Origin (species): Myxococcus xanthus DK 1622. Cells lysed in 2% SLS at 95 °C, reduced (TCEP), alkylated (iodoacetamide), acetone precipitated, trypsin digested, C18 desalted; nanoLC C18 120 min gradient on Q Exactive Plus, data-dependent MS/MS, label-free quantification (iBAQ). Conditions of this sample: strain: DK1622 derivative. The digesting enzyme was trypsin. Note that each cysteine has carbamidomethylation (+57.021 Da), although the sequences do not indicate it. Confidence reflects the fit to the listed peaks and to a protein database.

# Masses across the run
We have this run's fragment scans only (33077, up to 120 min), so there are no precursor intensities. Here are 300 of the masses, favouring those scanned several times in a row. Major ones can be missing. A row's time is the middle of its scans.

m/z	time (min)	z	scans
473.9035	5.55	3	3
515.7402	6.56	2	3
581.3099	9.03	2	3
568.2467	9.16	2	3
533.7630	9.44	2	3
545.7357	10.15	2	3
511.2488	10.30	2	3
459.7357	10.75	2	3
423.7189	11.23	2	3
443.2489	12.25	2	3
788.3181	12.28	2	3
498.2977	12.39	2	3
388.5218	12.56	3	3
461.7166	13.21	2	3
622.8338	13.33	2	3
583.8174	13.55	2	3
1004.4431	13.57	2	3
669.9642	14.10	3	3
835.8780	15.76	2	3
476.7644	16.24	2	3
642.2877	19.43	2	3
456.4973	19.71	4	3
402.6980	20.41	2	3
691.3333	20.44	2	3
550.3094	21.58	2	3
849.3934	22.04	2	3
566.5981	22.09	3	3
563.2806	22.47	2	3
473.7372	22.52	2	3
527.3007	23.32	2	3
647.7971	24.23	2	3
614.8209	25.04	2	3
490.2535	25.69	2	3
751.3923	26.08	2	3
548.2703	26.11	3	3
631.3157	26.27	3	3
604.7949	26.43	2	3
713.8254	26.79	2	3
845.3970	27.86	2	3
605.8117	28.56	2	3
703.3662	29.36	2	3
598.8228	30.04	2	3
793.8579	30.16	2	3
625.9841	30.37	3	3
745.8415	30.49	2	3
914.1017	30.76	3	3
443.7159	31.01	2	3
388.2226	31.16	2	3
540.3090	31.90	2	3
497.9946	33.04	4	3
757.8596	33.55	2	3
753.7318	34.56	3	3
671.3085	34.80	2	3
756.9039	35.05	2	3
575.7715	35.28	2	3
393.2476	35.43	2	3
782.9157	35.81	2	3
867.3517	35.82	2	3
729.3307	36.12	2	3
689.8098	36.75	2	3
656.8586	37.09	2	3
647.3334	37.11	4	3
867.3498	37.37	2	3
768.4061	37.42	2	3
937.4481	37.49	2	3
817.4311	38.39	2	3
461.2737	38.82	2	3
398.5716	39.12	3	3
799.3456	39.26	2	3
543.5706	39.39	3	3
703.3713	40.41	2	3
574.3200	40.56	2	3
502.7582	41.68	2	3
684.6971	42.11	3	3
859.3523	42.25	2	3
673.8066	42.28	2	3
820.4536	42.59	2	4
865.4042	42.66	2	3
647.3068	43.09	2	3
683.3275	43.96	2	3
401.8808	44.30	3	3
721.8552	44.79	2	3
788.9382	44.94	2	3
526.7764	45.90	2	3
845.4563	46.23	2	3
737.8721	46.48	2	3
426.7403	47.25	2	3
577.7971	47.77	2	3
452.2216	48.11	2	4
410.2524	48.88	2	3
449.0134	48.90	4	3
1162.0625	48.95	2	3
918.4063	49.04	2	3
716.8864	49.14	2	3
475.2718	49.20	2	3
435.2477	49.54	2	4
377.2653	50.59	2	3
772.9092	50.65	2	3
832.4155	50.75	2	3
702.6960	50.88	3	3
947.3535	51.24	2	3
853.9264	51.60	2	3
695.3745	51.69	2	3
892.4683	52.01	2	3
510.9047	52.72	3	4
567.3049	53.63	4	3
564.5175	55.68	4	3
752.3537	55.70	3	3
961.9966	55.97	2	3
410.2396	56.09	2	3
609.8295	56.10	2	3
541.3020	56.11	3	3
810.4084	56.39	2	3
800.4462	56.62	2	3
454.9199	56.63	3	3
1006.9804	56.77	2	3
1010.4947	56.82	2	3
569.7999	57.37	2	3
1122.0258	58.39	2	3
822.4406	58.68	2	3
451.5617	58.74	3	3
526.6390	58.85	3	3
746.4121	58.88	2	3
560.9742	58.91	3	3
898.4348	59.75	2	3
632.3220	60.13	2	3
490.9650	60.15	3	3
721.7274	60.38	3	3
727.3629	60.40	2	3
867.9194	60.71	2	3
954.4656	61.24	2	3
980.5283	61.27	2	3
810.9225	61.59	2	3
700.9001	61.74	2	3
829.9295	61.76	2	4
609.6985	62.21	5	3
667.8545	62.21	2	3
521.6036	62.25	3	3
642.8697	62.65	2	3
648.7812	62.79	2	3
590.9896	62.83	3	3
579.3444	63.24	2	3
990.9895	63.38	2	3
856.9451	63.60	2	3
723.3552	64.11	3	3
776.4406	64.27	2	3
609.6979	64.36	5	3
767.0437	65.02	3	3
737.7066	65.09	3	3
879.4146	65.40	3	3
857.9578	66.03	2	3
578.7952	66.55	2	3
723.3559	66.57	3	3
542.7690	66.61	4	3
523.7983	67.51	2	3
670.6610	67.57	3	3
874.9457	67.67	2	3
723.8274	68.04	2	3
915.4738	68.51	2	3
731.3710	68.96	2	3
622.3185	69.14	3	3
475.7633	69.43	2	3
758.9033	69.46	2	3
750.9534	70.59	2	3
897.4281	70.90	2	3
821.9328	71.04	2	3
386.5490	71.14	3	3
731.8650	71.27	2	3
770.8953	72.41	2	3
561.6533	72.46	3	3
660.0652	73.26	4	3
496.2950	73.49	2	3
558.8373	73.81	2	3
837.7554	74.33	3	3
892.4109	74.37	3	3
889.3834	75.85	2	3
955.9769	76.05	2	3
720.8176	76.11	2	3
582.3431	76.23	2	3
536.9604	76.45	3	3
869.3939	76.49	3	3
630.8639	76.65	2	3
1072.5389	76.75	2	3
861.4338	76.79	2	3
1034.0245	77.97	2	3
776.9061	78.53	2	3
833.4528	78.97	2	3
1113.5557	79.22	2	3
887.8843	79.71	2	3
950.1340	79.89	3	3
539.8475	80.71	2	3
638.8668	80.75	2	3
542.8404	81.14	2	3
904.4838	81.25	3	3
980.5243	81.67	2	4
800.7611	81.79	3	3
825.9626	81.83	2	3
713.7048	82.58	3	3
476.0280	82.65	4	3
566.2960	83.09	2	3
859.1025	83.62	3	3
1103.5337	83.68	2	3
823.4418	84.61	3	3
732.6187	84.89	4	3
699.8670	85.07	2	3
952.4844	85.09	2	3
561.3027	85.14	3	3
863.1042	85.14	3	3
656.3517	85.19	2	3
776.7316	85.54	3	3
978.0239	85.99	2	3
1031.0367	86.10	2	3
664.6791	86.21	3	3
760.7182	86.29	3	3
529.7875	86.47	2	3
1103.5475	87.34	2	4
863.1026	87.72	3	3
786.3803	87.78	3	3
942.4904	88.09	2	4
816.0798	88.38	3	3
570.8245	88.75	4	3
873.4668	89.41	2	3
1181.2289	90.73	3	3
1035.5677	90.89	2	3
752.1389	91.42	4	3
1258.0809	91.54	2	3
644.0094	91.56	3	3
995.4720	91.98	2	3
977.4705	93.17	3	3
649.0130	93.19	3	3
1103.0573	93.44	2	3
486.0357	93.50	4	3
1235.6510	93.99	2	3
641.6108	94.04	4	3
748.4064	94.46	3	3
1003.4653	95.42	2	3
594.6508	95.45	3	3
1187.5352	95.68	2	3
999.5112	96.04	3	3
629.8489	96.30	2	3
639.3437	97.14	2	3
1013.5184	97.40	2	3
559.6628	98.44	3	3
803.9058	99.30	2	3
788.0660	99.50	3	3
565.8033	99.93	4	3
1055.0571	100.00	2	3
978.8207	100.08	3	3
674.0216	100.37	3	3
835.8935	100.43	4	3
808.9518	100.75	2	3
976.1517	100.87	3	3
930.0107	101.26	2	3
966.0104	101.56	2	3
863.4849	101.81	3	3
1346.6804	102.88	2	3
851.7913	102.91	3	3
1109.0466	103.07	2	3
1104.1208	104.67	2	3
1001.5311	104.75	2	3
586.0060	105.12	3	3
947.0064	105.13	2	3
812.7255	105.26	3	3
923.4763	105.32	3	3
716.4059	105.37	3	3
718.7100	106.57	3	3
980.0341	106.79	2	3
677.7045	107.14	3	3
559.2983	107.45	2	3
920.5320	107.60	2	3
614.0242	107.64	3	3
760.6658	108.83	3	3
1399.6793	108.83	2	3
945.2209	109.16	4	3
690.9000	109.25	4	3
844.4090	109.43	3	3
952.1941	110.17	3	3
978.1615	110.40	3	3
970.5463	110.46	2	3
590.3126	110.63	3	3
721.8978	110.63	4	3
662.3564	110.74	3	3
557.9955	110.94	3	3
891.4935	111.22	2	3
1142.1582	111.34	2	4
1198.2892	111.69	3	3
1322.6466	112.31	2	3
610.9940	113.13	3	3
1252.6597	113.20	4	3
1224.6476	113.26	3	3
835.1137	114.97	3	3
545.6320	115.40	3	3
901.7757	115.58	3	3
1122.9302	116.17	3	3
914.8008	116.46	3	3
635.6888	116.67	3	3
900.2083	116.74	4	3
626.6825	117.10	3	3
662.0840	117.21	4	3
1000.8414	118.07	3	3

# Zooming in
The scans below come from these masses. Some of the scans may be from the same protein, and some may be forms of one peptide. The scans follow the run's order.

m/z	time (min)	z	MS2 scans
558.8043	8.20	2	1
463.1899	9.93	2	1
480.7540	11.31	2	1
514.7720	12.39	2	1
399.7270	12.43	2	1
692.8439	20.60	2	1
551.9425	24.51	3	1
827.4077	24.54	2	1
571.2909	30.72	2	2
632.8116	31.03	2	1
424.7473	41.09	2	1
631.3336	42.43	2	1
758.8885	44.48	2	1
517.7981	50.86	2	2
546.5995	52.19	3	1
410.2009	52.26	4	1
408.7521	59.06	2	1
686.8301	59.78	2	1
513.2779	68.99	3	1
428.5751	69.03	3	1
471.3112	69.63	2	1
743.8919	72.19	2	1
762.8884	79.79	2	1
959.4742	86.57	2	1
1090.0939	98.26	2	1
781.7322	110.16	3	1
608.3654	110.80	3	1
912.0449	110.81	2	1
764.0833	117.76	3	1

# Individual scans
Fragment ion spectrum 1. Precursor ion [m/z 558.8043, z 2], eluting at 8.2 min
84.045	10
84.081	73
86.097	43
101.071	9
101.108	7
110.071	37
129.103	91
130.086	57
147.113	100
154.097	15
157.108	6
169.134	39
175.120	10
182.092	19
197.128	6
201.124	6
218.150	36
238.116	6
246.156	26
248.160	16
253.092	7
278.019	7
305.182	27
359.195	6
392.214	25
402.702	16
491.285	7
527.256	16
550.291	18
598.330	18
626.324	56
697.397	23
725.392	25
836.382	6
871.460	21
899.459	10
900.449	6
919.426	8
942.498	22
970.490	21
Top hit: RESPGVVSSAK - secure, 99%
Protein: FHA domain protein (MXAN_1361, Q1DCK5)
Explained peaks: 147.11 [y(1)], 129.10 [y(1)-H2O], 84.08 [immonium K-NH3], 130.09 [y(1)-NH3], 626.32 [b(6)], 218.15 [y(2)], 305.18 [y(3)], 392.21 [y(4)], 725.39 [b(7)], 697.40 [a(7)], 942.50 [y(10)-H2O], 970.49 [b(10)], 871.46 [a(9)], 550.29 [precursor-NH3 2+], 598.33 [a(6)], 527.26 [b(5)], 84.05 [immonium E-H2O], 899.46 [b(9)], 101.11 [immonium K], 491.29 [y(5)], 201.12 [y(2)-NH3]

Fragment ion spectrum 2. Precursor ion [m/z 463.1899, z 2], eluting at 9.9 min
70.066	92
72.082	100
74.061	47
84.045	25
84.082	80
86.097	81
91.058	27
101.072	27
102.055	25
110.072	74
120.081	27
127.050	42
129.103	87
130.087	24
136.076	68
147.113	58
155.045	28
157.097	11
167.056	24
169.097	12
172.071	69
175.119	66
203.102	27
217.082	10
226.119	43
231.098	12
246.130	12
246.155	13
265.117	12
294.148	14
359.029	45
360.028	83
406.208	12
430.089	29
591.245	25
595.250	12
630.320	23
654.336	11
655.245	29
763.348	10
Top hit: GNVDMDM[Oxidation]K - probable, 95% or GNVDM[Oxidation]DMK - outside chance, 5%
Protein: Bactofilin BacO (bacO, Q1D3H1)
Explained peaks (best match): 72.08 [immonium V], 129.10 [y(1)-H2O], 84.08 [immonium K-NH3], 172.07 [b(2)], 147.11 [y(1)], 655.25 [y(5)], 155.05 [b(2)-NH3], 591.25 [y(5)-CH4SO], 130.09 [y(1)-NH3], 294.15 [y(2)]

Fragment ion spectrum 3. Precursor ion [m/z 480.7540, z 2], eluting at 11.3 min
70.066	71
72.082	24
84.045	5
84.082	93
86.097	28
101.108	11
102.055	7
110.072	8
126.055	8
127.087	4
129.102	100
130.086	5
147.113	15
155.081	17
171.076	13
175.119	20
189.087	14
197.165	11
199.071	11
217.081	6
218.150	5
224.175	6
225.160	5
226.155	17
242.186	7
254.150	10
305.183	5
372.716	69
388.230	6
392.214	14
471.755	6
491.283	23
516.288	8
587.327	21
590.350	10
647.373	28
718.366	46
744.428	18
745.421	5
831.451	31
Compared with scan 1, the neutral mass is about 156.10 Da lighter. The peaks in common include that scan's y(1), y(2), y(3), y(4) and y(5).
Top hit: ESPGVVSSAK - secure, 99%
Protein: FHA domain protein (MXAN_1361, Q1DCK5)
Explained peaks: 129.10 [y(1)-H2O], 84.08 [immonium K-NH3], 70.07 [immonium P], 372.72 [y(8) 2+], 831.45 [y(9)], 647.37 [y(7)], 72.08 [immonium V], 491.28 [y(5)], 744.43 [y(8)], 155.08 [PG internal], 147.11 [y(1)], 189.09 [a(2)], 392.21 [y(4)], 199.07 [b(2)-H2O], 101.11 [immonium K], 254.15 [PGV internal], 590.35 [y(6)], 102.06 [a(1)], 217.08 [b(2)], 130.09 [y(1)-NH3], 84.05 [immonium E-H2O], 218.15 [y(2)], 305.18 [y(3)], 127.09 [PG-CO internal]
Likely also present: KLMAQGGVR [z=2] - 175.12 [y(1)], 242.19 [b(2)], 388.23 [y(4)], 516.29 [y(5)], 587.33 [y(6)], 718.37 [y(7)]

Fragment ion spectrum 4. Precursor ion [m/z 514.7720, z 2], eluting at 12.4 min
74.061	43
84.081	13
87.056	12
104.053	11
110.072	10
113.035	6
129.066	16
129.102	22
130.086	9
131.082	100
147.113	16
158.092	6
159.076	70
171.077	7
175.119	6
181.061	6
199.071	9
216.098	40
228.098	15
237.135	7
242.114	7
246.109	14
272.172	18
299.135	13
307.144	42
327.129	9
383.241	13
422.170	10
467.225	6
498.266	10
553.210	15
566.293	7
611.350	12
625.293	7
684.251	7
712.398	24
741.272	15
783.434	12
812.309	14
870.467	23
Top hit: SASATLDHVK - secure, 99%
Protein: FHA domain protein (MXAN_1361, Q1DCK5)
Explained peaks: 131.08 [a(2)], 159.08 [b(2)], 74.06 [immonium T], 712.40 [y(6)], 870.47 [y(8)], 129.10 [y(1)-H2O], 147.11 [y(1)], 228.10 [b(3)-H2O], 246.11 [b(3)], 299.14 [b(4)-H2O], 84.08 [immonium K-NH3], 383.24 [y(3)], 783.43 [y(7)], 611.35 [y(5)], 110.07 [immonium H], 498.27 [y(4)], 130.09 [y(1)-NH3], 237.14 [HV internal], 467.23 [TLDH internal]
Likely also present: TNAGMMDCK [z=2] - 216.10 [b(2)], 307.14 [y(2)], 422.17 [y(3)], 553.21 [y(4)], 684.25 [y(5)], 741.27 [y(6)], 812.31 [y(7)]

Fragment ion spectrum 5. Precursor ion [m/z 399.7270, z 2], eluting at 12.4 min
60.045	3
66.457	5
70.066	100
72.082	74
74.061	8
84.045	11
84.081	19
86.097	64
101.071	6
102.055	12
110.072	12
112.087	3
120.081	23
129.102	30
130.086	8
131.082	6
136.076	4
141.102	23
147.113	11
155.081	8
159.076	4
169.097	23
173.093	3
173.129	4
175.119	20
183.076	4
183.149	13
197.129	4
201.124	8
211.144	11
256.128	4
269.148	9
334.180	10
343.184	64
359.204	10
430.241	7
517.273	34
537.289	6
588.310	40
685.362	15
Top hit: LPASAPSR - secure, 99%
Protein: Polyketide synthase type I (MXAN_3621, Q1D6B5)
Explained peaks: 70.07 [immonium P], 86.10 [immonium L/I], 343.18 [y(7) 2+], 588.31 [y(6)], 517.27 [y(5)], 141.10 [PA-CO internal], 169.10 [PA internal], 175.12 [y(1)], 685.36 [y(7)], 183.15 [a(2)], 211.14 [b(2)], 334.18 [y(7)-H2O 2+], 359.20 [y(3)], 430.24 [y(4)], 131.08 [AS-CO internal], 159.08 [AS internal], 256.13 [PAS internal], 60.05 [immonium S], 112.09 [immonium R-NH3]

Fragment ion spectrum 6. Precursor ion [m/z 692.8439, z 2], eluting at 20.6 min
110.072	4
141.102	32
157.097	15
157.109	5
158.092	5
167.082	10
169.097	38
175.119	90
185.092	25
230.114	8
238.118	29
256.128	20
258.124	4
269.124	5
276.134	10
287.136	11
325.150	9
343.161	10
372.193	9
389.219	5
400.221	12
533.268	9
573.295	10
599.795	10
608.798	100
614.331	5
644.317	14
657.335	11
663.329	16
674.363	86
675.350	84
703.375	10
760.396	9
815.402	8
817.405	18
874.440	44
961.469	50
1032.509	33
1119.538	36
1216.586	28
Top hit: PAPSASGGGGLSAAER - secure, 99%
Protein: FHA domain protein (MXAN_1361, Q1DCK5)
Explained peaks: 608.80 [y(14) 2+], 175.12 [y(1)], 961.47 [y(11)], 874.44 [y(10)], 169.10 [b(2)], 1119.54 [y(13)], 1032.51 [y(12)], 141.10 [a(2)], 238.12 [APS-H2O internal], 1216.59 [y(14)], 185.09 [PS internal], 256.13 [APS internal], 817.41 [y(9)], 157.10 [PS-CO internal], 644.32 [y(15) 2+], 287.14 [y(2)-NH3], 167.08 [PS-H2O internal], 343.16 [PSAS internal], 599.80 [y(14)-H2O 2+], 703.38 [y(7)], 533.27 [y(5)], 760.40 [y(8)], 372.19 [y(8)-NH3 2+], 230.11 [SAA internal], 158.09 [y(1)-NH3], 157.11 [y(1)-H2O]

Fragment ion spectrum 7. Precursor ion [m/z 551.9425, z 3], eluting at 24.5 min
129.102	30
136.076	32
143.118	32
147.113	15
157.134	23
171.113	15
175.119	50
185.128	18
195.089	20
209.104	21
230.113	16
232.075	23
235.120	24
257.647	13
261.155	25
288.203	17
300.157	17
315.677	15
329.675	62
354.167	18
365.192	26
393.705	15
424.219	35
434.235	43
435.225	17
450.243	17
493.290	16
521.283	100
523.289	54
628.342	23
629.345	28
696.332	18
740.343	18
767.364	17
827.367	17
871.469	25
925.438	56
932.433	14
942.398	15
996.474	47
Top hit: HGAALAHAGTAFDSATR - secure, 99%
Protein: N-acetylmuramoyl-L-alanine amidase (MXAN_2814, Q1D8J2)
Explained peaks: 521.28 [b(6)], 329.68 [b(7) 2+], 925.44 [y(9)], 175.12 [y(1)], 996.47 [y(10)], 434.24 [y(4)], 365.19 [b(8) 2+], 157.13 [AL-CO internal], 209.10 [AH internal], 195.09 [b(2)], 696.33 [y(6)], 740.34 [b(16) 2+], 185.13 [AL internal], 450.24 [b(5)], 767.36 [y(7)], 435.23 [b(10)-H2O 2+], 493.29 [a(6)], 230.11 [AGT internal], 393.71 [b(9) 2+]

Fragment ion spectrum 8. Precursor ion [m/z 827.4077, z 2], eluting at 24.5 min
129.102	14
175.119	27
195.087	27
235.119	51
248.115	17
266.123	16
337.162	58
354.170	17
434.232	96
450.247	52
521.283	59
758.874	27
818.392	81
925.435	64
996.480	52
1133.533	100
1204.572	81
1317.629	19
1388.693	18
The same neutral mass as scan 7, in a different charge state and at about the same time. Shared peaks include scan 7's b(2), b(5), b(6), y(1), y(4), y(9) and y(10).
Top hit: HGAALAHAGTAFDSATR - secure, 99%
Protein: N-acetylmuramoyl-L-alanine amidase (MXAN_2814, Q1D8J2)
Explained peaks: 1133.53 [y(11)], 434.23 [y(4)], 1204.57 [y(12)], 925.44 [y(9)], 521.28 [b(6)], 337.16 [b(4)], 996.48 [y(10)], 450.25 [b(5)], 195.09 [b(2)], 175.12 [y(1)], 758.87 [y(16) 2+], 1388.69 [y(14)], 248.12 [b(3)-H2O], 266.12 [b(3)]

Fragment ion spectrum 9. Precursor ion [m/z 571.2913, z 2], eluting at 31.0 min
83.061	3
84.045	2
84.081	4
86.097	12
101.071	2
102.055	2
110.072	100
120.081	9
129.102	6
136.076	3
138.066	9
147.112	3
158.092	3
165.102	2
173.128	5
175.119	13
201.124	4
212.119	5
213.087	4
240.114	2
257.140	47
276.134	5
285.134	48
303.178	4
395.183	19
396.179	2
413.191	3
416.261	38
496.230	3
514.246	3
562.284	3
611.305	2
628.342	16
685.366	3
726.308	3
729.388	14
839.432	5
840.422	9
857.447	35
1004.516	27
Top hit: HFQTPDIGAR - secure, 99%
Protein: FHA domain protein (MXAN_1361, Q1DCK5)
Explained peaks: 110.07 [immonium H], 285.13 [b(2)], 257.14 [a(2)], 416.26 [y(4)], 857.45 [y(8)], 1004.52 [y(9)], 395.18 [b(3)-H2O], 628.34 [y(6)], 729.39 [y(7)], 175.12 [y(1)], 86.10 [immonium L/I], 120.08 [immonium F], 840.42 [y(8)-NH3], 839.43 [y(8)-H2O], 276.13 [FQ internal], 213.09 [PD internal], 303.18 [y(3)], 496.23 [b(4)-H2O], 158.09 [y(1)-NH3], 413.19 [b(3)], 562.28 [precursor-H2O 2+], 84.05 [immonium Q-NH3], 101.07 [immonium Q]

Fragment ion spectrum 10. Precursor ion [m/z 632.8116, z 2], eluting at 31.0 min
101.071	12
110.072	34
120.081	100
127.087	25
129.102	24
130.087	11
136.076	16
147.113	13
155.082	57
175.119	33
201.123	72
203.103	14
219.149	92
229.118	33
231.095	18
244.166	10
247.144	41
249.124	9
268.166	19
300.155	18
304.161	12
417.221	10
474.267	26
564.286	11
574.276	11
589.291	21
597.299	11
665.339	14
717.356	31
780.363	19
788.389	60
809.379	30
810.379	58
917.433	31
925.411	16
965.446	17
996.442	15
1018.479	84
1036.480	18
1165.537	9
Top hit: VFTEAQDAVER - secure, 99%
Protein: Polyketide synthase type I (MXAN_3621, Q1D6B5)
Explained peaks: 120.08 [immonium F], 219.15 [a(2)], 1018.48 [y(9)], 201.12 [VE-CO internal], 788.39 [y(7)], 247.14 [b(2)], 175.12 [y(1)], 229.12 [VE internal], 917.43 [y(8)], 717.36 [y(6)], 474.27 [y(4)], 589.29 [y(5)], 300.16 [AVE internal], 304.16 [y(2)], 101.07 [immonium Q], 574.28 [y(10)-H2O 2+], 249.12 [FT internal]

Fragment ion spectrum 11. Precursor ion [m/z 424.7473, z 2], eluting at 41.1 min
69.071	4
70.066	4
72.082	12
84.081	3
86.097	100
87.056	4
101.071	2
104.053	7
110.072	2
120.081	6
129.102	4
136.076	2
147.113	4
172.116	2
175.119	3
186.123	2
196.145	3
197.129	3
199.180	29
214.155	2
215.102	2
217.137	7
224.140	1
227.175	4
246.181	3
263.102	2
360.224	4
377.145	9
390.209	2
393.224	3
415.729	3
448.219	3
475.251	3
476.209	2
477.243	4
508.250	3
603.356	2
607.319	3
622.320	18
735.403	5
Top hit: IIFDNVK - secure, 99%
Protein: FHA domain protein (MXAN_1361, Q1DCK5)
Explained peaks: 86.10 [immonium L/I], 199.18 [a(2)], 622.32 [y(5)], 72.08 [immonium V], 377.15 [FDN internal], 120.08 [immonium F], 735.40 [y(6)], 227.18 [b(2)], 360.22 [y(3)], 147.11 [y(1)], 87.06 [immonium N], 129.10 [y(1)-H2O], 475.25 [y(4)], 246.18 [y(2)], 84.08 [immonium K-NH3], 263.10 [FD internal]

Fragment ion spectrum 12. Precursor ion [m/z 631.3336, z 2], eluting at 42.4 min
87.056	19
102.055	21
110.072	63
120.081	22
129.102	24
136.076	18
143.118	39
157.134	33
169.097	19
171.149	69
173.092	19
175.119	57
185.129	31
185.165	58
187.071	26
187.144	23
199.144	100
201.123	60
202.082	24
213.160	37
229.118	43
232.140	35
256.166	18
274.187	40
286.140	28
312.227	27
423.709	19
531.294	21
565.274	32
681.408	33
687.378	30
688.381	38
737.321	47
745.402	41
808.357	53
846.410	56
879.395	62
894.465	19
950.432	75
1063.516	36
Top hit: VVIAAAGDEGGFR - secure, 99%
Protein: TRAP transporter solute receptor, TAXI family (MXAN_2274, Q1DA28)
Explained peaks: 199.14 [b(2)], 950.43 [y(10)], 171.15 [a(2)], 879.40 [y(9)], 175.12 [y(1)], 808.36 [y(8)], 737.32 [y(7)], 1063.52 [y(11)], 565.27 [y(5)], 312.23 [b(3)], 120.08 [immonium F], 102.06 [immonium E], 256.17 [IAA internal]

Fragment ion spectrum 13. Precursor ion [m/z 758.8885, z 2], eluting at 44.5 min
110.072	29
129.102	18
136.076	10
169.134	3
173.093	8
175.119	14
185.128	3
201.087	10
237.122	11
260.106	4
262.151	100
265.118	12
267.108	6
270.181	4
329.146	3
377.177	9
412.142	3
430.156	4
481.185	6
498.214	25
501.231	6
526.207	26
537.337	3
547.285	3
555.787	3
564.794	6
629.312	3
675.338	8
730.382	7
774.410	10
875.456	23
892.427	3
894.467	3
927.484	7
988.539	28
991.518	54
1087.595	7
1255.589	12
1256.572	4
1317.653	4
Top hit: AEGGDVLTVQADVSR - probable, 85% or AEGGDVLTVQAVDSR - outside chance, 5%
Protein: Oxidoreductase, short-chain dehydrogenase/reductase family (MXAN_1520, Q1DC51)
Explained peaks (best match): 262.15 [y(2)], 988.54 [y(9)], 875.46 [y(8)], 175.12 [y(1)], 201.09 [b(2)], 774.41 [y(7)], 675.34 [y(6)], 173.09 [a(2)], 430.16 [b(5)], 329.15 [GGDV internal], 547.29 [y(5)], 412.14 [b(5)-H2O]

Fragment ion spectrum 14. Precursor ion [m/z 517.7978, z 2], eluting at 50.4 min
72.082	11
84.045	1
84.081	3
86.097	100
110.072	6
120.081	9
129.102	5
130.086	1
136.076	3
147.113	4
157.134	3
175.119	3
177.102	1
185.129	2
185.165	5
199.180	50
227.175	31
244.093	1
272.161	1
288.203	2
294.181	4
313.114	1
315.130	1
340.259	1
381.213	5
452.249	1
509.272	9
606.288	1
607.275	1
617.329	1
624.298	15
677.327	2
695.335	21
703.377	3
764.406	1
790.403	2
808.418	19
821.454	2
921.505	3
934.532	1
Top hit: ILIADGASFK - secure, 99%
Protein: Bactofilin BacO (bacO, Q1D3H1)
Explained peaks: 86.10 [immonium L/I], 199.18 [a(2)], 227.18 [b(2)], 695.34 [y(7)], 808.42 [y(8)], 624.30 [y(6)], 120.08 [immonium F], 509.27 [y(5)], 381.21 [y(3)], 129.10 [y(1)-H2O], 294.18 [y(2)], 147.11 [y(1)], 921.51 [y(9)], 157.13 [IA-CO internal], 84.08 [immonium K-NH3], 185.13 [IA internal], 677.33 [y(7)-H2O], 790.40 [y(8)-H2O], 244.09 [ADG internal], 606.29 [y(6)-H2O], 315.13 [ADGA internal], 607.28 [y(6)-NH3], 340.26 [b(3)], 130.09 [y(1)-NH3], 452.25 [y(4)]

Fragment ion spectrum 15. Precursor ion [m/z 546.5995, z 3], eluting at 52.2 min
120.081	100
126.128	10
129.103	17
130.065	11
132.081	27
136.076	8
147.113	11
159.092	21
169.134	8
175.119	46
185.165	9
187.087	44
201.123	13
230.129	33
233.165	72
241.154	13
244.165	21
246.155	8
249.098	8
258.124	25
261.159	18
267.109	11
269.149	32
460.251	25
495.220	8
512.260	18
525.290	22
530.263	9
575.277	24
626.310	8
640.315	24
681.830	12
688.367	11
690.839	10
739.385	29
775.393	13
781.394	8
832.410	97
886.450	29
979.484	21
Top hit: AWEVEHFVDAAHAR - secure, 99%
Protein: Oxidoreductase, short-chain dehydrogenase/reductase family (MXAN_1520, Q1DC51)
Explained peaks: 120.08 [immonium F], 175.12 [y(1)], 230.13 [a(2)], 886.45 [y(8)], 739.39 [y(7)], 258.12 [b(2)], 640.32 [y(6)], 525.29 [y(5)], 159.09 [immonium W], 512.26 [y(9) 2+], 681.83 [y(12)-H2O 2+], 267.11 [EH internal], 690.84 [y(12) 2+], 249.10 [EH-H2O internal], 246.16 [y(2)], 495.22 [EVEH internal], 626.31 [y(11) 2+]
Likely also present: LFGSIDAVDR [z=2] - 261.16 [b(2)], 460.25 [y(4)], 575.28 [y(5)], 688.37 [y(6)], 775.39 [y(7)], 832.41 [y(8)], 979.48 [y(9)]

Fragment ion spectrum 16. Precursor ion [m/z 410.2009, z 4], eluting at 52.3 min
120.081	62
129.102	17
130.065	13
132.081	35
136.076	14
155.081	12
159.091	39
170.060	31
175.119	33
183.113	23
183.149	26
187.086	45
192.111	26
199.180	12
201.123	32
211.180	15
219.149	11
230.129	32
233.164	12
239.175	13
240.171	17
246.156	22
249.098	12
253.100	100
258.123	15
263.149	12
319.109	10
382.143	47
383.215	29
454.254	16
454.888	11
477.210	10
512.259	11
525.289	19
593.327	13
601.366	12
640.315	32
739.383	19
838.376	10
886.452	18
The same neutral mass as scan 15, at another charge and at about the same time. The peaks in common include that scan's b(2), y(1), y(2), y(5), y(6), y(7), y(8) and y(9) 2+.
Top hit: AWEVEHFVDAAHAR - secure, 99%
Protein: Oxidoreductase, short-chain dehydrogenase/reductase family (MXAN_1520, Q1DC51)
Explained peaks: 120.08 [immonium F], 159.09 [immonium W], 175.12 [y(1)], 640.32 [y(6)], 230.13 [a(2)], 383.22 [y(3)], 192.11 [y(3) 2+], 246.16 [y(2)], 525.29 [y(5)], 739.38 [y(7)], 886.45 [y(8)], 454.25 [y(4)], 258.12 [b(2)], 263.15 [y(5) 2+], 512.26 [y(9) 2+]

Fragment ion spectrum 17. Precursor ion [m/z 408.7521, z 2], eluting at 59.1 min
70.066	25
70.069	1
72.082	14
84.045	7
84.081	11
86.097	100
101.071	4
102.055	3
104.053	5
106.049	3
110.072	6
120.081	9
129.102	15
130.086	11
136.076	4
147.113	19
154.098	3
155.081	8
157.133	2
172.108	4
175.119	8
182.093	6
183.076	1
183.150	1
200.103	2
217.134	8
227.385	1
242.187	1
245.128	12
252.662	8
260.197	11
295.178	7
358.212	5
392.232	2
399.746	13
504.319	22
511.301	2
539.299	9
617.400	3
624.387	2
Top hit: QALPFLK - secure, 99%
Protein: Oxidoreductase, short-chain dehydrogenase/reductase family (MXAN_1520, Q1DC51)
Explained peaks: 86.10 [immonium L/I], 70.07 [immonium P], 504.32 [y(4)], 147.11 [y(1)], 129.10 [y(1)-H2O], 399.75 [precursor-H2O 2+], 245.13 [PF internal], 84.08 [immonium K-NH3], 260.20 [y(2)], 130.09 [y(1)-NH3], 120.08 [immonium F], 539.30 [b(5)-H2O], 252.66 [y(4) 2+], 217.13 [PF-CO internal], 295.18 [b(3)-H2O], 84.05 [immonium Q-NH3], 182.09 [b(2)-H2O], 358.21 [LPF internal], 101.07 [a(1)], 172.11 [a(2)], 617.40 [y(5)], 200.10 [b(2)], 392.23 [b(4)-H2O], 183.08 [b(2)-NH3], 242.19 [y(2)-H2O]

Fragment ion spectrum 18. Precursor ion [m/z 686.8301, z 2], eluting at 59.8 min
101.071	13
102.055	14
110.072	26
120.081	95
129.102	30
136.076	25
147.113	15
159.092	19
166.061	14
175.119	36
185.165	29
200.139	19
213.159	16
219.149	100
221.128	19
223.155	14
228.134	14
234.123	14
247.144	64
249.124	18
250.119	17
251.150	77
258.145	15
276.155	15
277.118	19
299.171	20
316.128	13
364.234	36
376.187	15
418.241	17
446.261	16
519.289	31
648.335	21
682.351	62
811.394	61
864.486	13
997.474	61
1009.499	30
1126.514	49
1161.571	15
Top hit: VFEWEYTAATR - secure, 99%
Protein: FHA domain protein (MXAN_1361, Q1DCK5)
Explained peaks: 219.15 [a(2)], 120.08 [immonium F], 247.14 [b(2)], 682.35 [y(6)], 997.47 [y(8)], 811.39 [y(7)], 1126.51 [y(9)], 175.12 [y(1)], 519.29 [y(5)], 136.08 [immonium Y], 277.12 [FE internal], 159.09 [immonium W], 249.12 [FE-CO internal], 418.24 [y(4)], 376.19 [b(3)], 102.06 [immonium E], 316.13 [EW internal]

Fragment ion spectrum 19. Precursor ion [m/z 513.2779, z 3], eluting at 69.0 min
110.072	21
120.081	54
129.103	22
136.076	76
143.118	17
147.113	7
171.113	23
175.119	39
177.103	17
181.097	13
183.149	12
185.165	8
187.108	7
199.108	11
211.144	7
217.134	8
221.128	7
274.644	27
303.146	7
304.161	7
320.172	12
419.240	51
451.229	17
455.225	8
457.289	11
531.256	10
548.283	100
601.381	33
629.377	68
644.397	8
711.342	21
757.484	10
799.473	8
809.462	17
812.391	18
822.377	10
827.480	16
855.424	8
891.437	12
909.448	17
Top hit: YRVPLPTYPFER - secure, 99%
Protein: Polyketide synthase type I (MXAN_3621, Q1D6B5)
Explained peaks: 548.28 [y(4)], 136.08 [immonium Y], 629.38 [b(5)], 120.08 [immonium F], 419.24 [b(3)], 175.12 [y(1)], 601.38 [a(5)], 274.64 [y(4) 2+], 171.11 [PT-CO internal], 711.34 [y(5)], 812.39 [y(6)], 809.46 [b(7)-H2O], 909.45 [y(7)], 451.23 [y(3)], 827.48 [b(7)], 181.10 [PT-H2O internal], 320.17 [b(2)], 183.15 [PL-CO internal], 891.44 [y(7)-H2O], 199.11 [PT internal], 531.26 [y(4)-NH3], 455.23 [y(7) 2+], 211.14 [PL internal], 303.15 [b(2)-NH3], 304.16 [y(2)]

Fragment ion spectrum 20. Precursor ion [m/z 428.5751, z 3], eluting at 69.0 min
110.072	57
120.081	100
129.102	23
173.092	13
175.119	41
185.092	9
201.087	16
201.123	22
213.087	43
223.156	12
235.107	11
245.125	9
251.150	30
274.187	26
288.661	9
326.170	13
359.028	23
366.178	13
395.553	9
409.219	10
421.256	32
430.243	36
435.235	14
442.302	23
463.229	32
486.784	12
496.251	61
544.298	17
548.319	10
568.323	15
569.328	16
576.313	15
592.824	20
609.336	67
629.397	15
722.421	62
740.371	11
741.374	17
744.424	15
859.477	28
Top hit: VPDIHLLSFSR - secure, 99%
Protein: TRAP transporter solute receptor, TAXI family (MXAN_2274, Q1DA28)
Explained peaks: 120.08 [immonium F], 609.34 [y(5)], 722.42 [y(6)], 496.25 [y(4)], 110.07 [immonium H], 213.09 [PD internal], 175.12 [y(1)], 430.24 [y(7) 2+], 463.23 [PDIH internal], 251.15 [IH internal], 859.48 [y(7)], 201.12 [LS internal], 592.82 [y(10) 2+], 544.30 [y(9) 2+], 576.31 [PDIHL internal], 326.17 [PDI internal], 366.18 [DIH internal], 486.78 [y(8) 2+], 223.16 [IH-CO internal], 235.11 [SF internal], 409.22 [y(3)], 185.09 [PD-CO internal], 395.55 [y(10) 3+], 245.13 [y(2)-NH3]
Likely also present: KLTVVGDFFVR [z=3] - 274.19 [y(2)], 421.26 [y(3)], 442.30 [b(4)], 568.32 [y(4)], 740.37 [y(6)]

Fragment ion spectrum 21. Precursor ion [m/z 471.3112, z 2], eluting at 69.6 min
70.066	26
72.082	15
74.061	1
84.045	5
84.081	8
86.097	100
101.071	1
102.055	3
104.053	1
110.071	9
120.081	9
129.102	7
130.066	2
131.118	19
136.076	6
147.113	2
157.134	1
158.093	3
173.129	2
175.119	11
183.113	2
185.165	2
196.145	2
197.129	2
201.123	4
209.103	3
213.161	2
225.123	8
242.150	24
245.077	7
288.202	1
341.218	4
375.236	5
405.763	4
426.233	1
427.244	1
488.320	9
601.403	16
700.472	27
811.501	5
Top hit: LQVLLSLR - secure, 99%
Protein: Malto-oligosyltrehalose trehalohydrolase (treZ, Q1DEW3)
Explained peaks: 86.10 [immonium L/I], 700.47 [y(6)], 242.15 [b(2)], 601.40 [y(5)], 72.08 [immonium V], 175.12 [y(1)], 488.32 [y(4)], 225.12 [b(2)-NH3], 811.50 [y(7)-NH3], 375.24 [y(3)], 84.05 [immonium Q-NH3], 341.22 [b(3)], 201.12 [LS internal], 405.76 [y(7)-H2O 2+], 158.09 [y(1)-NH3], 213.16 [VL internal], 185.17 [VL-CO internal], 183.11 [LS-H2O internal], 173.13 [LS-CO internal], 288.20 [y(2)], 101.07 [immonium Q]

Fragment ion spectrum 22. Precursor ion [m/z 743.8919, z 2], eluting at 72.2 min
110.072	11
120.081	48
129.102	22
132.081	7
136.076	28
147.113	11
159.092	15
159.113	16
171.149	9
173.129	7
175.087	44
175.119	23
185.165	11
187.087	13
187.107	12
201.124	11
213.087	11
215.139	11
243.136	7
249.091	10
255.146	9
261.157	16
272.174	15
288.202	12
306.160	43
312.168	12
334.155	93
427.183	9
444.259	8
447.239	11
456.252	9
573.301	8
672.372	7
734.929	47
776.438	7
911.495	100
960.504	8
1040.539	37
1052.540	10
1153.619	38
Top hit: FWIEPAAVETAPR - secure, 99%
Protein: Polyketide synthase type I (MXAN_3621, Q1D6B5)
Explained peaks: 911.50 [y(9)], 334.16 [b(2)], 120.08 [immonium F], 306.16 [a(2)], 1153.62 [y(11)], 1040.54 [y(10)], 175.12 [y(1)], 159.09 [immonium W], 272.17 [y(2)], 447.24 [b(3)], 215.14 [IE-CO internal], 456.25 [y(9) 2+], 255.15 [y(2)-NH3], 573.30 [y(5)], 444.26 [y(4)], 243.14 [IE internal], 672.37 [y(6)]

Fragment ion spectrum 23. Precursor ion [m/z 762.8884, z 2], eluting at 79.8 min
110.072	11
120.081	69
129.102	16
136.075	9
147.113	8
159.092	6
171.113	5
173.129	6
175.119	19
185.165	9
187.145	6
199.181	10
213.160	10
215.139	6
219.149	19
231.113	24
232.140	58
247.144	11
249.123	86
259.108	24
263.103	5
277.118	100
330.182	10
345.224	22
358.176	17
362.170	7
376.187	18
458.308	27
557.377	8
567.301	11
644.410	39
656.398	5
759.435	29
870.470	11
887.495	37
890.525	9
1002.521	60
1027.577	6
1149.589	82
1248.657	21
Top hit: EFVFDQDSVLIGR - secure, 99%
Protein: FHA domain protein (MXAN_1361, Q1DCK5)
Explained peaks: 277.12 [b(2)], 249.12 [a(2)], 1149.59 [y(10)], 120.08 [immonium F], 1002.52 [y(9)], 232.14 [y(2)], 644.41 [y(6)], 887.50 [y(8)], 759.44 [y(7)], 458.31 [y(4)], 259.11 [b(2)-H2O], 345.22 [y(3)], 1248.66 [y(11)], 175.12 [y(1)], 219.15 [FV-CO internal], 376.19 [b(3)], 358.18 [b(3)-H2O], 870.47 [y(8)-NH3], 247.14 [FV internal], 213.16 [VL internal], 185.17 [VL-CO internal], 557.38 [y(5)], 362.17 [VFD internal], 171.11 [IG internal], 263.10 [FD internal]

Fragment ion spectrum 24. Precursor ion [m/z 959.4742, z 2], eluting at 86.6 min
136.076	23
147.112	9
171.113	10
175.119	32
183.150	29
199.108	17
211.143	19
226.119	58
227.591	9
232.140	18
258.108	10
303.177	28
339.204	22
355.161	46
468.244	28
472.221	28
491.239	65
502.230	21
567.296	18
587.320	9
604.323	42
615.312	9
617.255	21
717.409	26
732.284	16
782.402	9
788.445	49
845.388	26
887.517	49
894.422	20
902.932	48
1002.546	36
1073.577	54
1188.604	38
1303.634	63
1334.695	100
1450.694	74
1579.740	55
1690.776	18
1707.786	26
Top hit: LPQEFDDADVAIIGMAGR - secure, 99%
Protein: Polyketide synthase type I (MXAN_3621, Q1D6B5)
Explained peaks: 1450.69 [y(14)], 491.24 [y(5)], 1303.63 [y(13)], 226.12 [PQ internal], 1579.74 [y(15)], 1073.58 [y(11)], 887.52 [y(9)], 788.45 [y(8)], 902.93 [y(17) 2+], 355.16 [PQE internal], 604.32 [y(6)], 1188.60 [y(12)], 1002.55 [y(10)], 175.12 [y(1)], 183.15 [a(2)], 468.24 [b(4)], 303.18 [y(3)], 1707.79 [y(16)], 717.41 [y(7)], 845.39 [y(16)-H2O 2+], 339.20 [b(3)], 502.23 [PQEF internal], 617.26 [PQEFD internal], 894.42 [y(17)-NH3 2+], 211.14 [b(2)], 232.14 [y(2)], 1690.78 [y(16)-NH3], 732.28 [PQEFDD internal], 258.11 [QE internal], 171.11 [VA internal], 587.32 [a(5)], 615.31 [b(5)]

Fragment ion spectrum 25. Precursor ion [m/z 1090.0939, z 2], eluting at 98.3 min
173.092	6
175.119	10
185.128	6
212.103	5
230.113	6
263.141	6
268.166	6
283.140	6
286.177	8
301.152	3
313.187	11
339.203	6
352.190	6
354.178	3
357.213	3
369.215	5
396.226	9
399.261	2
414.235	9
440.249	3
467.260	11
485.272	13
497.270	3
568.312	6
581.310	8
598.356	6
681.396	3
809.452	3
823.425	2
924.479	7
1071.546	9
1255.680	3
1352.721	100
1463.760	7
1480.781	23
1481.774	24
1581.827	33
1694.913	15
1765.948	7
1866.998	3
Top hit: LAQTALTQPALFTLEYATAR - secure, 99%
Protein: Polyketide synthase type I (MXAN_3621, Q1D6B5)
Explained peaks: 1352.72 [y(12)], 1581.83 [y(14)], 1481.77 [y(13) 13C], 1480.78 [y(13)], 1694.91 [y(15)], 485.27 [b(5)], 313.19 [b(3)], 467.26 [b(5)-H2O], 175.12 [y(1)], 396.23 [b(4)-H2O], 414.24 [b(4)], 1071.55 [y(9)], 286.18 [TAL internal], 581.31 [y(5)], 1463.76 [y(13)-NH3], 1765.95 [y(16)], 924.48 [y(8)], 598.36 [b(6)], 230.11 [QT internal], 268.17 [TAL-H2O internal], 173.09 [TA internal], 283.14 [AQT-H2O internal], 185.13 [b(2)], 212.10 [QT-H2O internal], 1867.00 [y(17)], 301.15 [AQT internal], 809.45 [b(8)-H2O], 681.40 [b(7)-H2O], 440.25 [LTQP internal], 823.43 [y(7)]

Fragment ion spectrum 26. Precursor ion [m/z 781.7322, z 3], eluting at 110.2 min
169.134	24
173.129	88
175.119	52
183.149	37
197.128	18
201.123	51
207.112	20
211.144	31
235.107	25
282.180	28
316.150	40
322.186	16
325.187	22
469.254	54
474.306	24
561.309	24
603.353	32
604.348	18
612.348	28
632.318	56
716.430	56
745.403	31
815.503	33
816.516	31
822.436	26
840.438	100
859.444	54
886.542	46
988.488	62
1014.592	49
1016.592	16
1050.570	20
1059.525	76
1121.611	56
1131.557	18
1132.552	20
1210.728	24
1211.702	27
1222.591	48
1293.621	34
Top hit: EVNRIPMPLAYAENLYFFR - probable, 90%
Protein: TRAP transporter solute receptor, TAXI family (MXAN_2274, Q1DA28)
Explained peaks: 840.44 [b(7)], 1059.53 [y(8)], 988.49 [y(7)], 1121.61 [b(10)], 632.32 [y(4)], 469.25 [y(3)], 859.44 [y(6)], 175.12 [y(1)], 201.12 [a(2)], 1222.59 [y(9)], 183.15 [IP-CO internal], 1293.62 [y(10)], 745.40 [y(5)], 211.14 [IP internal], 282.18 [PLA internal], 612.35 [b(5)], 822.44 [b(7)-H2O], 235.11 [AY internal], 561.31 [b(10) 2+], 207.11 [AY-CO internal], 1050.57 [b(9)], 322.19 [y(2)]
Likely also present: TVDVSEGKDVTPVQAVLESLVR [z=3] - 316.15 [b(3)], 474.31 [y(4)], 716.43 [y(6)], 1014.59 [y(9)], 1131.56 [b(11)]

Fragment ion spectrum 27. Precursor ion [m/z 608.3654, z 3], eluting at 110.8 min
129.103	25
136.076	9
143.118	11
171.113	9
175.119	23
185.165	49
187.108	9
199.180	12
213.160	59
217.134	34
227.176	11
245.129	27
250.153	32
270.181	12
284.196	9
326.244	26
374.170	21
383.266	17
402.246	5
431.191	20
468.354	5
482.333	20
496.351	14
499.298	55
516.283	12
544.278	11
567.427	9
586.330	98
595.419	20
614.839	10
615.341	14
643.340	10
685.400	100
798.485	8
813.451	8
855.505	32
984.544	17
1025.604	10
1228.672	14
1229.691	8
Top hit: VLLLGVPFEGIVSPVQR - secure, 99%
Protein: N-acetylmuramoyl-L-alanine amidase (MXAN_2814, Q1D8J2)
Explained peaks: 685.40 [y(6)], 586.33 [y(5)], 213.16 [b(2)], 499.30 [y(4)], 185.17 [a(2)], 217.13 [PF-CO internal], 855.51 [y(8)], 250.15 [y(4) 2+], 245.13 [PF internal], 326.24 [b(3)], 175.12 [y(1)], 374.17 [PFE internal], 595.42 [b(6)], 431.19 [PFEG internal], 383.27 [LLGV internal], 984.54 [y(9)], 1228.67 [y(11)], 496.35 [b(5)], 615.34 [y(11) 2+ 13C], 199.18 [LL-CO internal], 270.18 [LGV internal], 227.18 [LL internal], 143.12 [LG-CO internal], 544.28 [PFEGI internal], 1025.60 [b(10)], 614.84 [y(11) 2+], 284.20 [LLG internal], 187.11 [VS internal], 567.43 [a(6)], 171.11 [LG internal], 798.49 [y(7)], 402.25 [y(3)], 468.35 [a(5)]

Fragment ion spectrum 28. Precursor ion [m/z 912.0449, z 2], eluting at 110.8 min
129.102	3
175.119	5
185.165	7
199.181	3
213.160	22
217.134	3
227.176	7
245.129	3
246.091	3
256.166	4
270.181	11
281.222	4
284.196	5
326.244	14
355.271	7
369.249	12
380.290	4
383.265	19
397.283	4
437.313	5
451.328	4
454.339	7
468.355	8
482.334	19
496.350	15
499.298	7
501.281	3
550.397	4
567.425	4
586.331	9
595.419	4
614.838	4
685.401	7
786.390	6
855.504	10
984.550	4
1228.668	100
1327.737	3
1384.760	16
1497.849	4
The same neutral mass as scan 27, in a different charge state and at about the same time. The peaks in common include that scan's y(1), y(4), y(5), y(6), y(8), y(9), y(11) and y(11) 2+.
Top hit: VLLLGVPFEGIVSPVQR - secure, 99%
Protein: N-acetylmuramoyl-L-alanine amidase (MXAN_2814, Q1D8J2)
Explained peaks: 1228.67 [y(11)], 213.16 [b(2)], 383.27 [LLGV internal], 1384.76 [y(13)], 496.35 [b(5)], 326.24 [b(3)], 270.18 [LGV internal], 855.50 [y(8)], 586.33 [y(5)], 468.36 [a(5)], 685.40 [y(6)], 499.30 [y(4)], 185.17 [a(2)], 227.18 [LL internal], 284.20 [LLG internal], 175.12 [y(1)], 595.42 [b(6)], 614.84 [y(11) 2+], 984.55 [y(9)], 397.28 [LLLG internal], 567.43 [a(6)], 1497.85 [y(14)], 199.18 [LL-CO internal], 1327.74 [y(12)], 245.13 [PF internal], 217.13 [PF-CO internal]

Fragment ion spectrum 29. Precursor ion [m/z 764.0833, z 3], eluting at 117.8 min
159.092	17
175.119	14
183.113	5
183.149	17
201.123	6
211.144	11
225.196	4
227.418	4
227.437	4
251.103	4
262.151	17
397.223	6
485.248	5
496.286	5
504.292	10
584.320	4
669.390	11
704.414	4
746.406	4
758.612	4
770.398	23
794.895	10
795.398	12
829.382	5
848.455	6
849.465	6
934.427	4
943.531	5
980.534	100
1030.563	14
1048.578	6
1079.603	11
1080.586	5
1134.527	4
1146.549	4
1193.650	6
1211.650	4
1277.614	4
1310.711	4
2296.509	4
Top hit: APHVVSLGSLSYVPLWVFYR - secure, 99%
Protein: TRAP transporter solute receptor, TAXI family (MXAN_2274, Q1DA28)
Explained peaks: 980.53 [y(7)], 770.40 [y(5)], 183.15 [PL-CO internal], 159.09 [immonium W], 1030.56 [b(11)-H2O], 175.12 [y(1)], 211.14 [PL internal], 1079.60 [y(8)], 504.29 [b(5)], 1048.58 [b(11)], 201.12 [SL internal], 397.22 [PLW internal], 849.47 [b(9) 13C], 848.46 [b(9)], 183.11 [SL-H2O internal], 485.25 [y(3)], 1211.65 [b(12)], 704.41 [b(7)], 1310.71 [b(13)], 251.10 [SY internal], 584.32 [y(4)]

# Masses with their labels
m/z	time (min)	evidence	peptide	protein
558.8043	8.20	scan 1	RESPGVVSSAK	FHA domain protein (Q1DCK5)
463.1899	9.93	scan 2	GNVDMDM[Oxidation]K (site uncertain)	bacO
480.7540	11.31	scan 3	ESPGVVSSAK	FHA domain protein (Q1DCK5)
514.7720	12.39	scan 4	SASATLDHVK	FHA domain protein (Q1DCK5)
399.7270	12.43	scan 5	LPASAPSR	Polyketide synthase type I (Q1D6B5)
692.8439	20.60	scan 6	PAPSASGGGGLSAAER	FHA domain protein (Q1DCK5)
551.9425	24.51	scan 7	HGAALAHAGTAFDSATR	N-acetylmuramoyl-L-alanine amidase (Q1D8J2)
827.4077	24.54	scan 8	HGAALAHAGTAFDSATR	N-acetylmuramoyl-L-alanine amidase (Q1D8J2)
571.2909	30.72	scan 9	HFQTPDIGAR	FHA domain protein (Q1DCK5)
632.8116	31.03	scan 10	VFTEAQDAVER	Polyketide synthase type I (Q1D6B5)
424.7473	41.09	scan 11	IIFDNVK	FHA domain protein (Q1DCK5)
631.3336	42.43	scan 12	VVIAAAGDEGGFR	TRAP transporter solute receptor, TAXI family (Q1DA28)
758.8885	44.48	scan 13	AEGGDVLTVQADVSR	Oxidoreductase, short-chain dehydrogenase/reductase family (Q1DC51)
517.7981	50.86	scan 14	ILIADGASFK	bacO
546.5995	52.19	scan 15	AWEVEHFVDAAHAR	Oxidoreductase, short-chain dehydrogenase/reductase family (Q1DC51)
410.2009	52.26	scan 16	AWEVEHFVDAAHAR	Oxidoreductase, short-chain dehydrogenase/reductase family (Q1DC51)
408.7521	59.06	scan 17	QALPFLK	Oxidoreductase, short-chain dehydrogenase/reductase family (Q1DC51)
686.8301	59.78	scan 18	VFEWEYTAATR	FHA domain protein (Q1DCK5)
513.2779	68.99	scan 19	YRVPLPTYPFER	Polyketide synthase type I (Q1D6B5)
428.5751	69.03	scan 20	VPDIHLLSFSR	TRAP transporter solute receptor, TAXI family (Q1DA28)
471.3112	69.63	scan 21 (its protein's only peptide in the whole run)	LQVLLSLR	treZ (rests on one peptide)
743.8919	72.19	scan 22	FWIEPAAVETAPR	Polyketide synthase type I (Q1D6B5)
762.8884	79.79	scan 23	EFVFDQDSVLIGR	FHA domain protein (Q1DCK5)
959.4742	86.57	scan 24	LPQEFDDADVAIIGMAGR	Polyketide synthase type I (Q1D6B5)
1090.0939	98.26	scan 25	LAQTALTQPALFTLEYATAR	Polyketide synthase type I (Q1D6B5)
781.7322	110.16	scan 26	EVNRIPMPLAYAENLYFFR	TRAP transporter solute receptor, TAXI family (Q1DA28)
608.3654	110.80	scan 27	VLLLGVPFEGIVSPVQR	N-acetylmuramoyl-L-alanine amidase (Q1D8J2)
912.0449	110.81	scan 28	VLLLGVPFEGIVSPVQR	N-acetylmuramoyl-L-alanine amidase (Q1D8J2)
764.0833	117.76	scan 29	APHVVSLGSLSYVPLWVFYR	TRAP transporter solute receptor, TAXI family (Q1DA28)

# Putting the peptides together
- Scans 1, 3, 4, 6, 9, 11, 18 and 23: 8 peptides of FHA domain protein (MXAN_1361, Q1DCK5). These scans cover residues 16-28, 200-215, 220-230, 303-313, 371-377, 419-428 and 491-500 of its 523 residues.
- Scans 2 and 14: 2 peptides of Bactofilin BacO (bacO, Q1D3H1). These scans cover residues 107-124 of its 126 residues.
- Scans 5, 10, 19, 22, 24 and 25: 6 peptides of Polyketide synthase type I (MXAN_3621, Q1D6B5). These scans cover residues 37-54, 474-481, 556-566, 631-650, 911-922 and 925-937 of its 1096 residues.
- Scans 7, 8, 27 and 28: 2 peptides of N-acetylmuramoyl-L-alanine amidase (MXAN_2814, Q1D8J2). These scans cover residues 579-595 and 744-760 of its 867 residues.
- Scans 12, 20, 26 and 29: 4 peptides of TRAP transporter solute receptor, TAXI family (MXAN_2274, Q1DA28). These scans cover residues 48-60, 114-133, 214-224 and 405-423 of its 455 residues.
- Scans 13, 15, 16 and 17: 3 peptides of Oxidoreductase, short-chain dehydrogenase/reductase family (MXAN_1520, Q1DC51). These scans cover residues 53-81 and 125-131 of its 259 residues.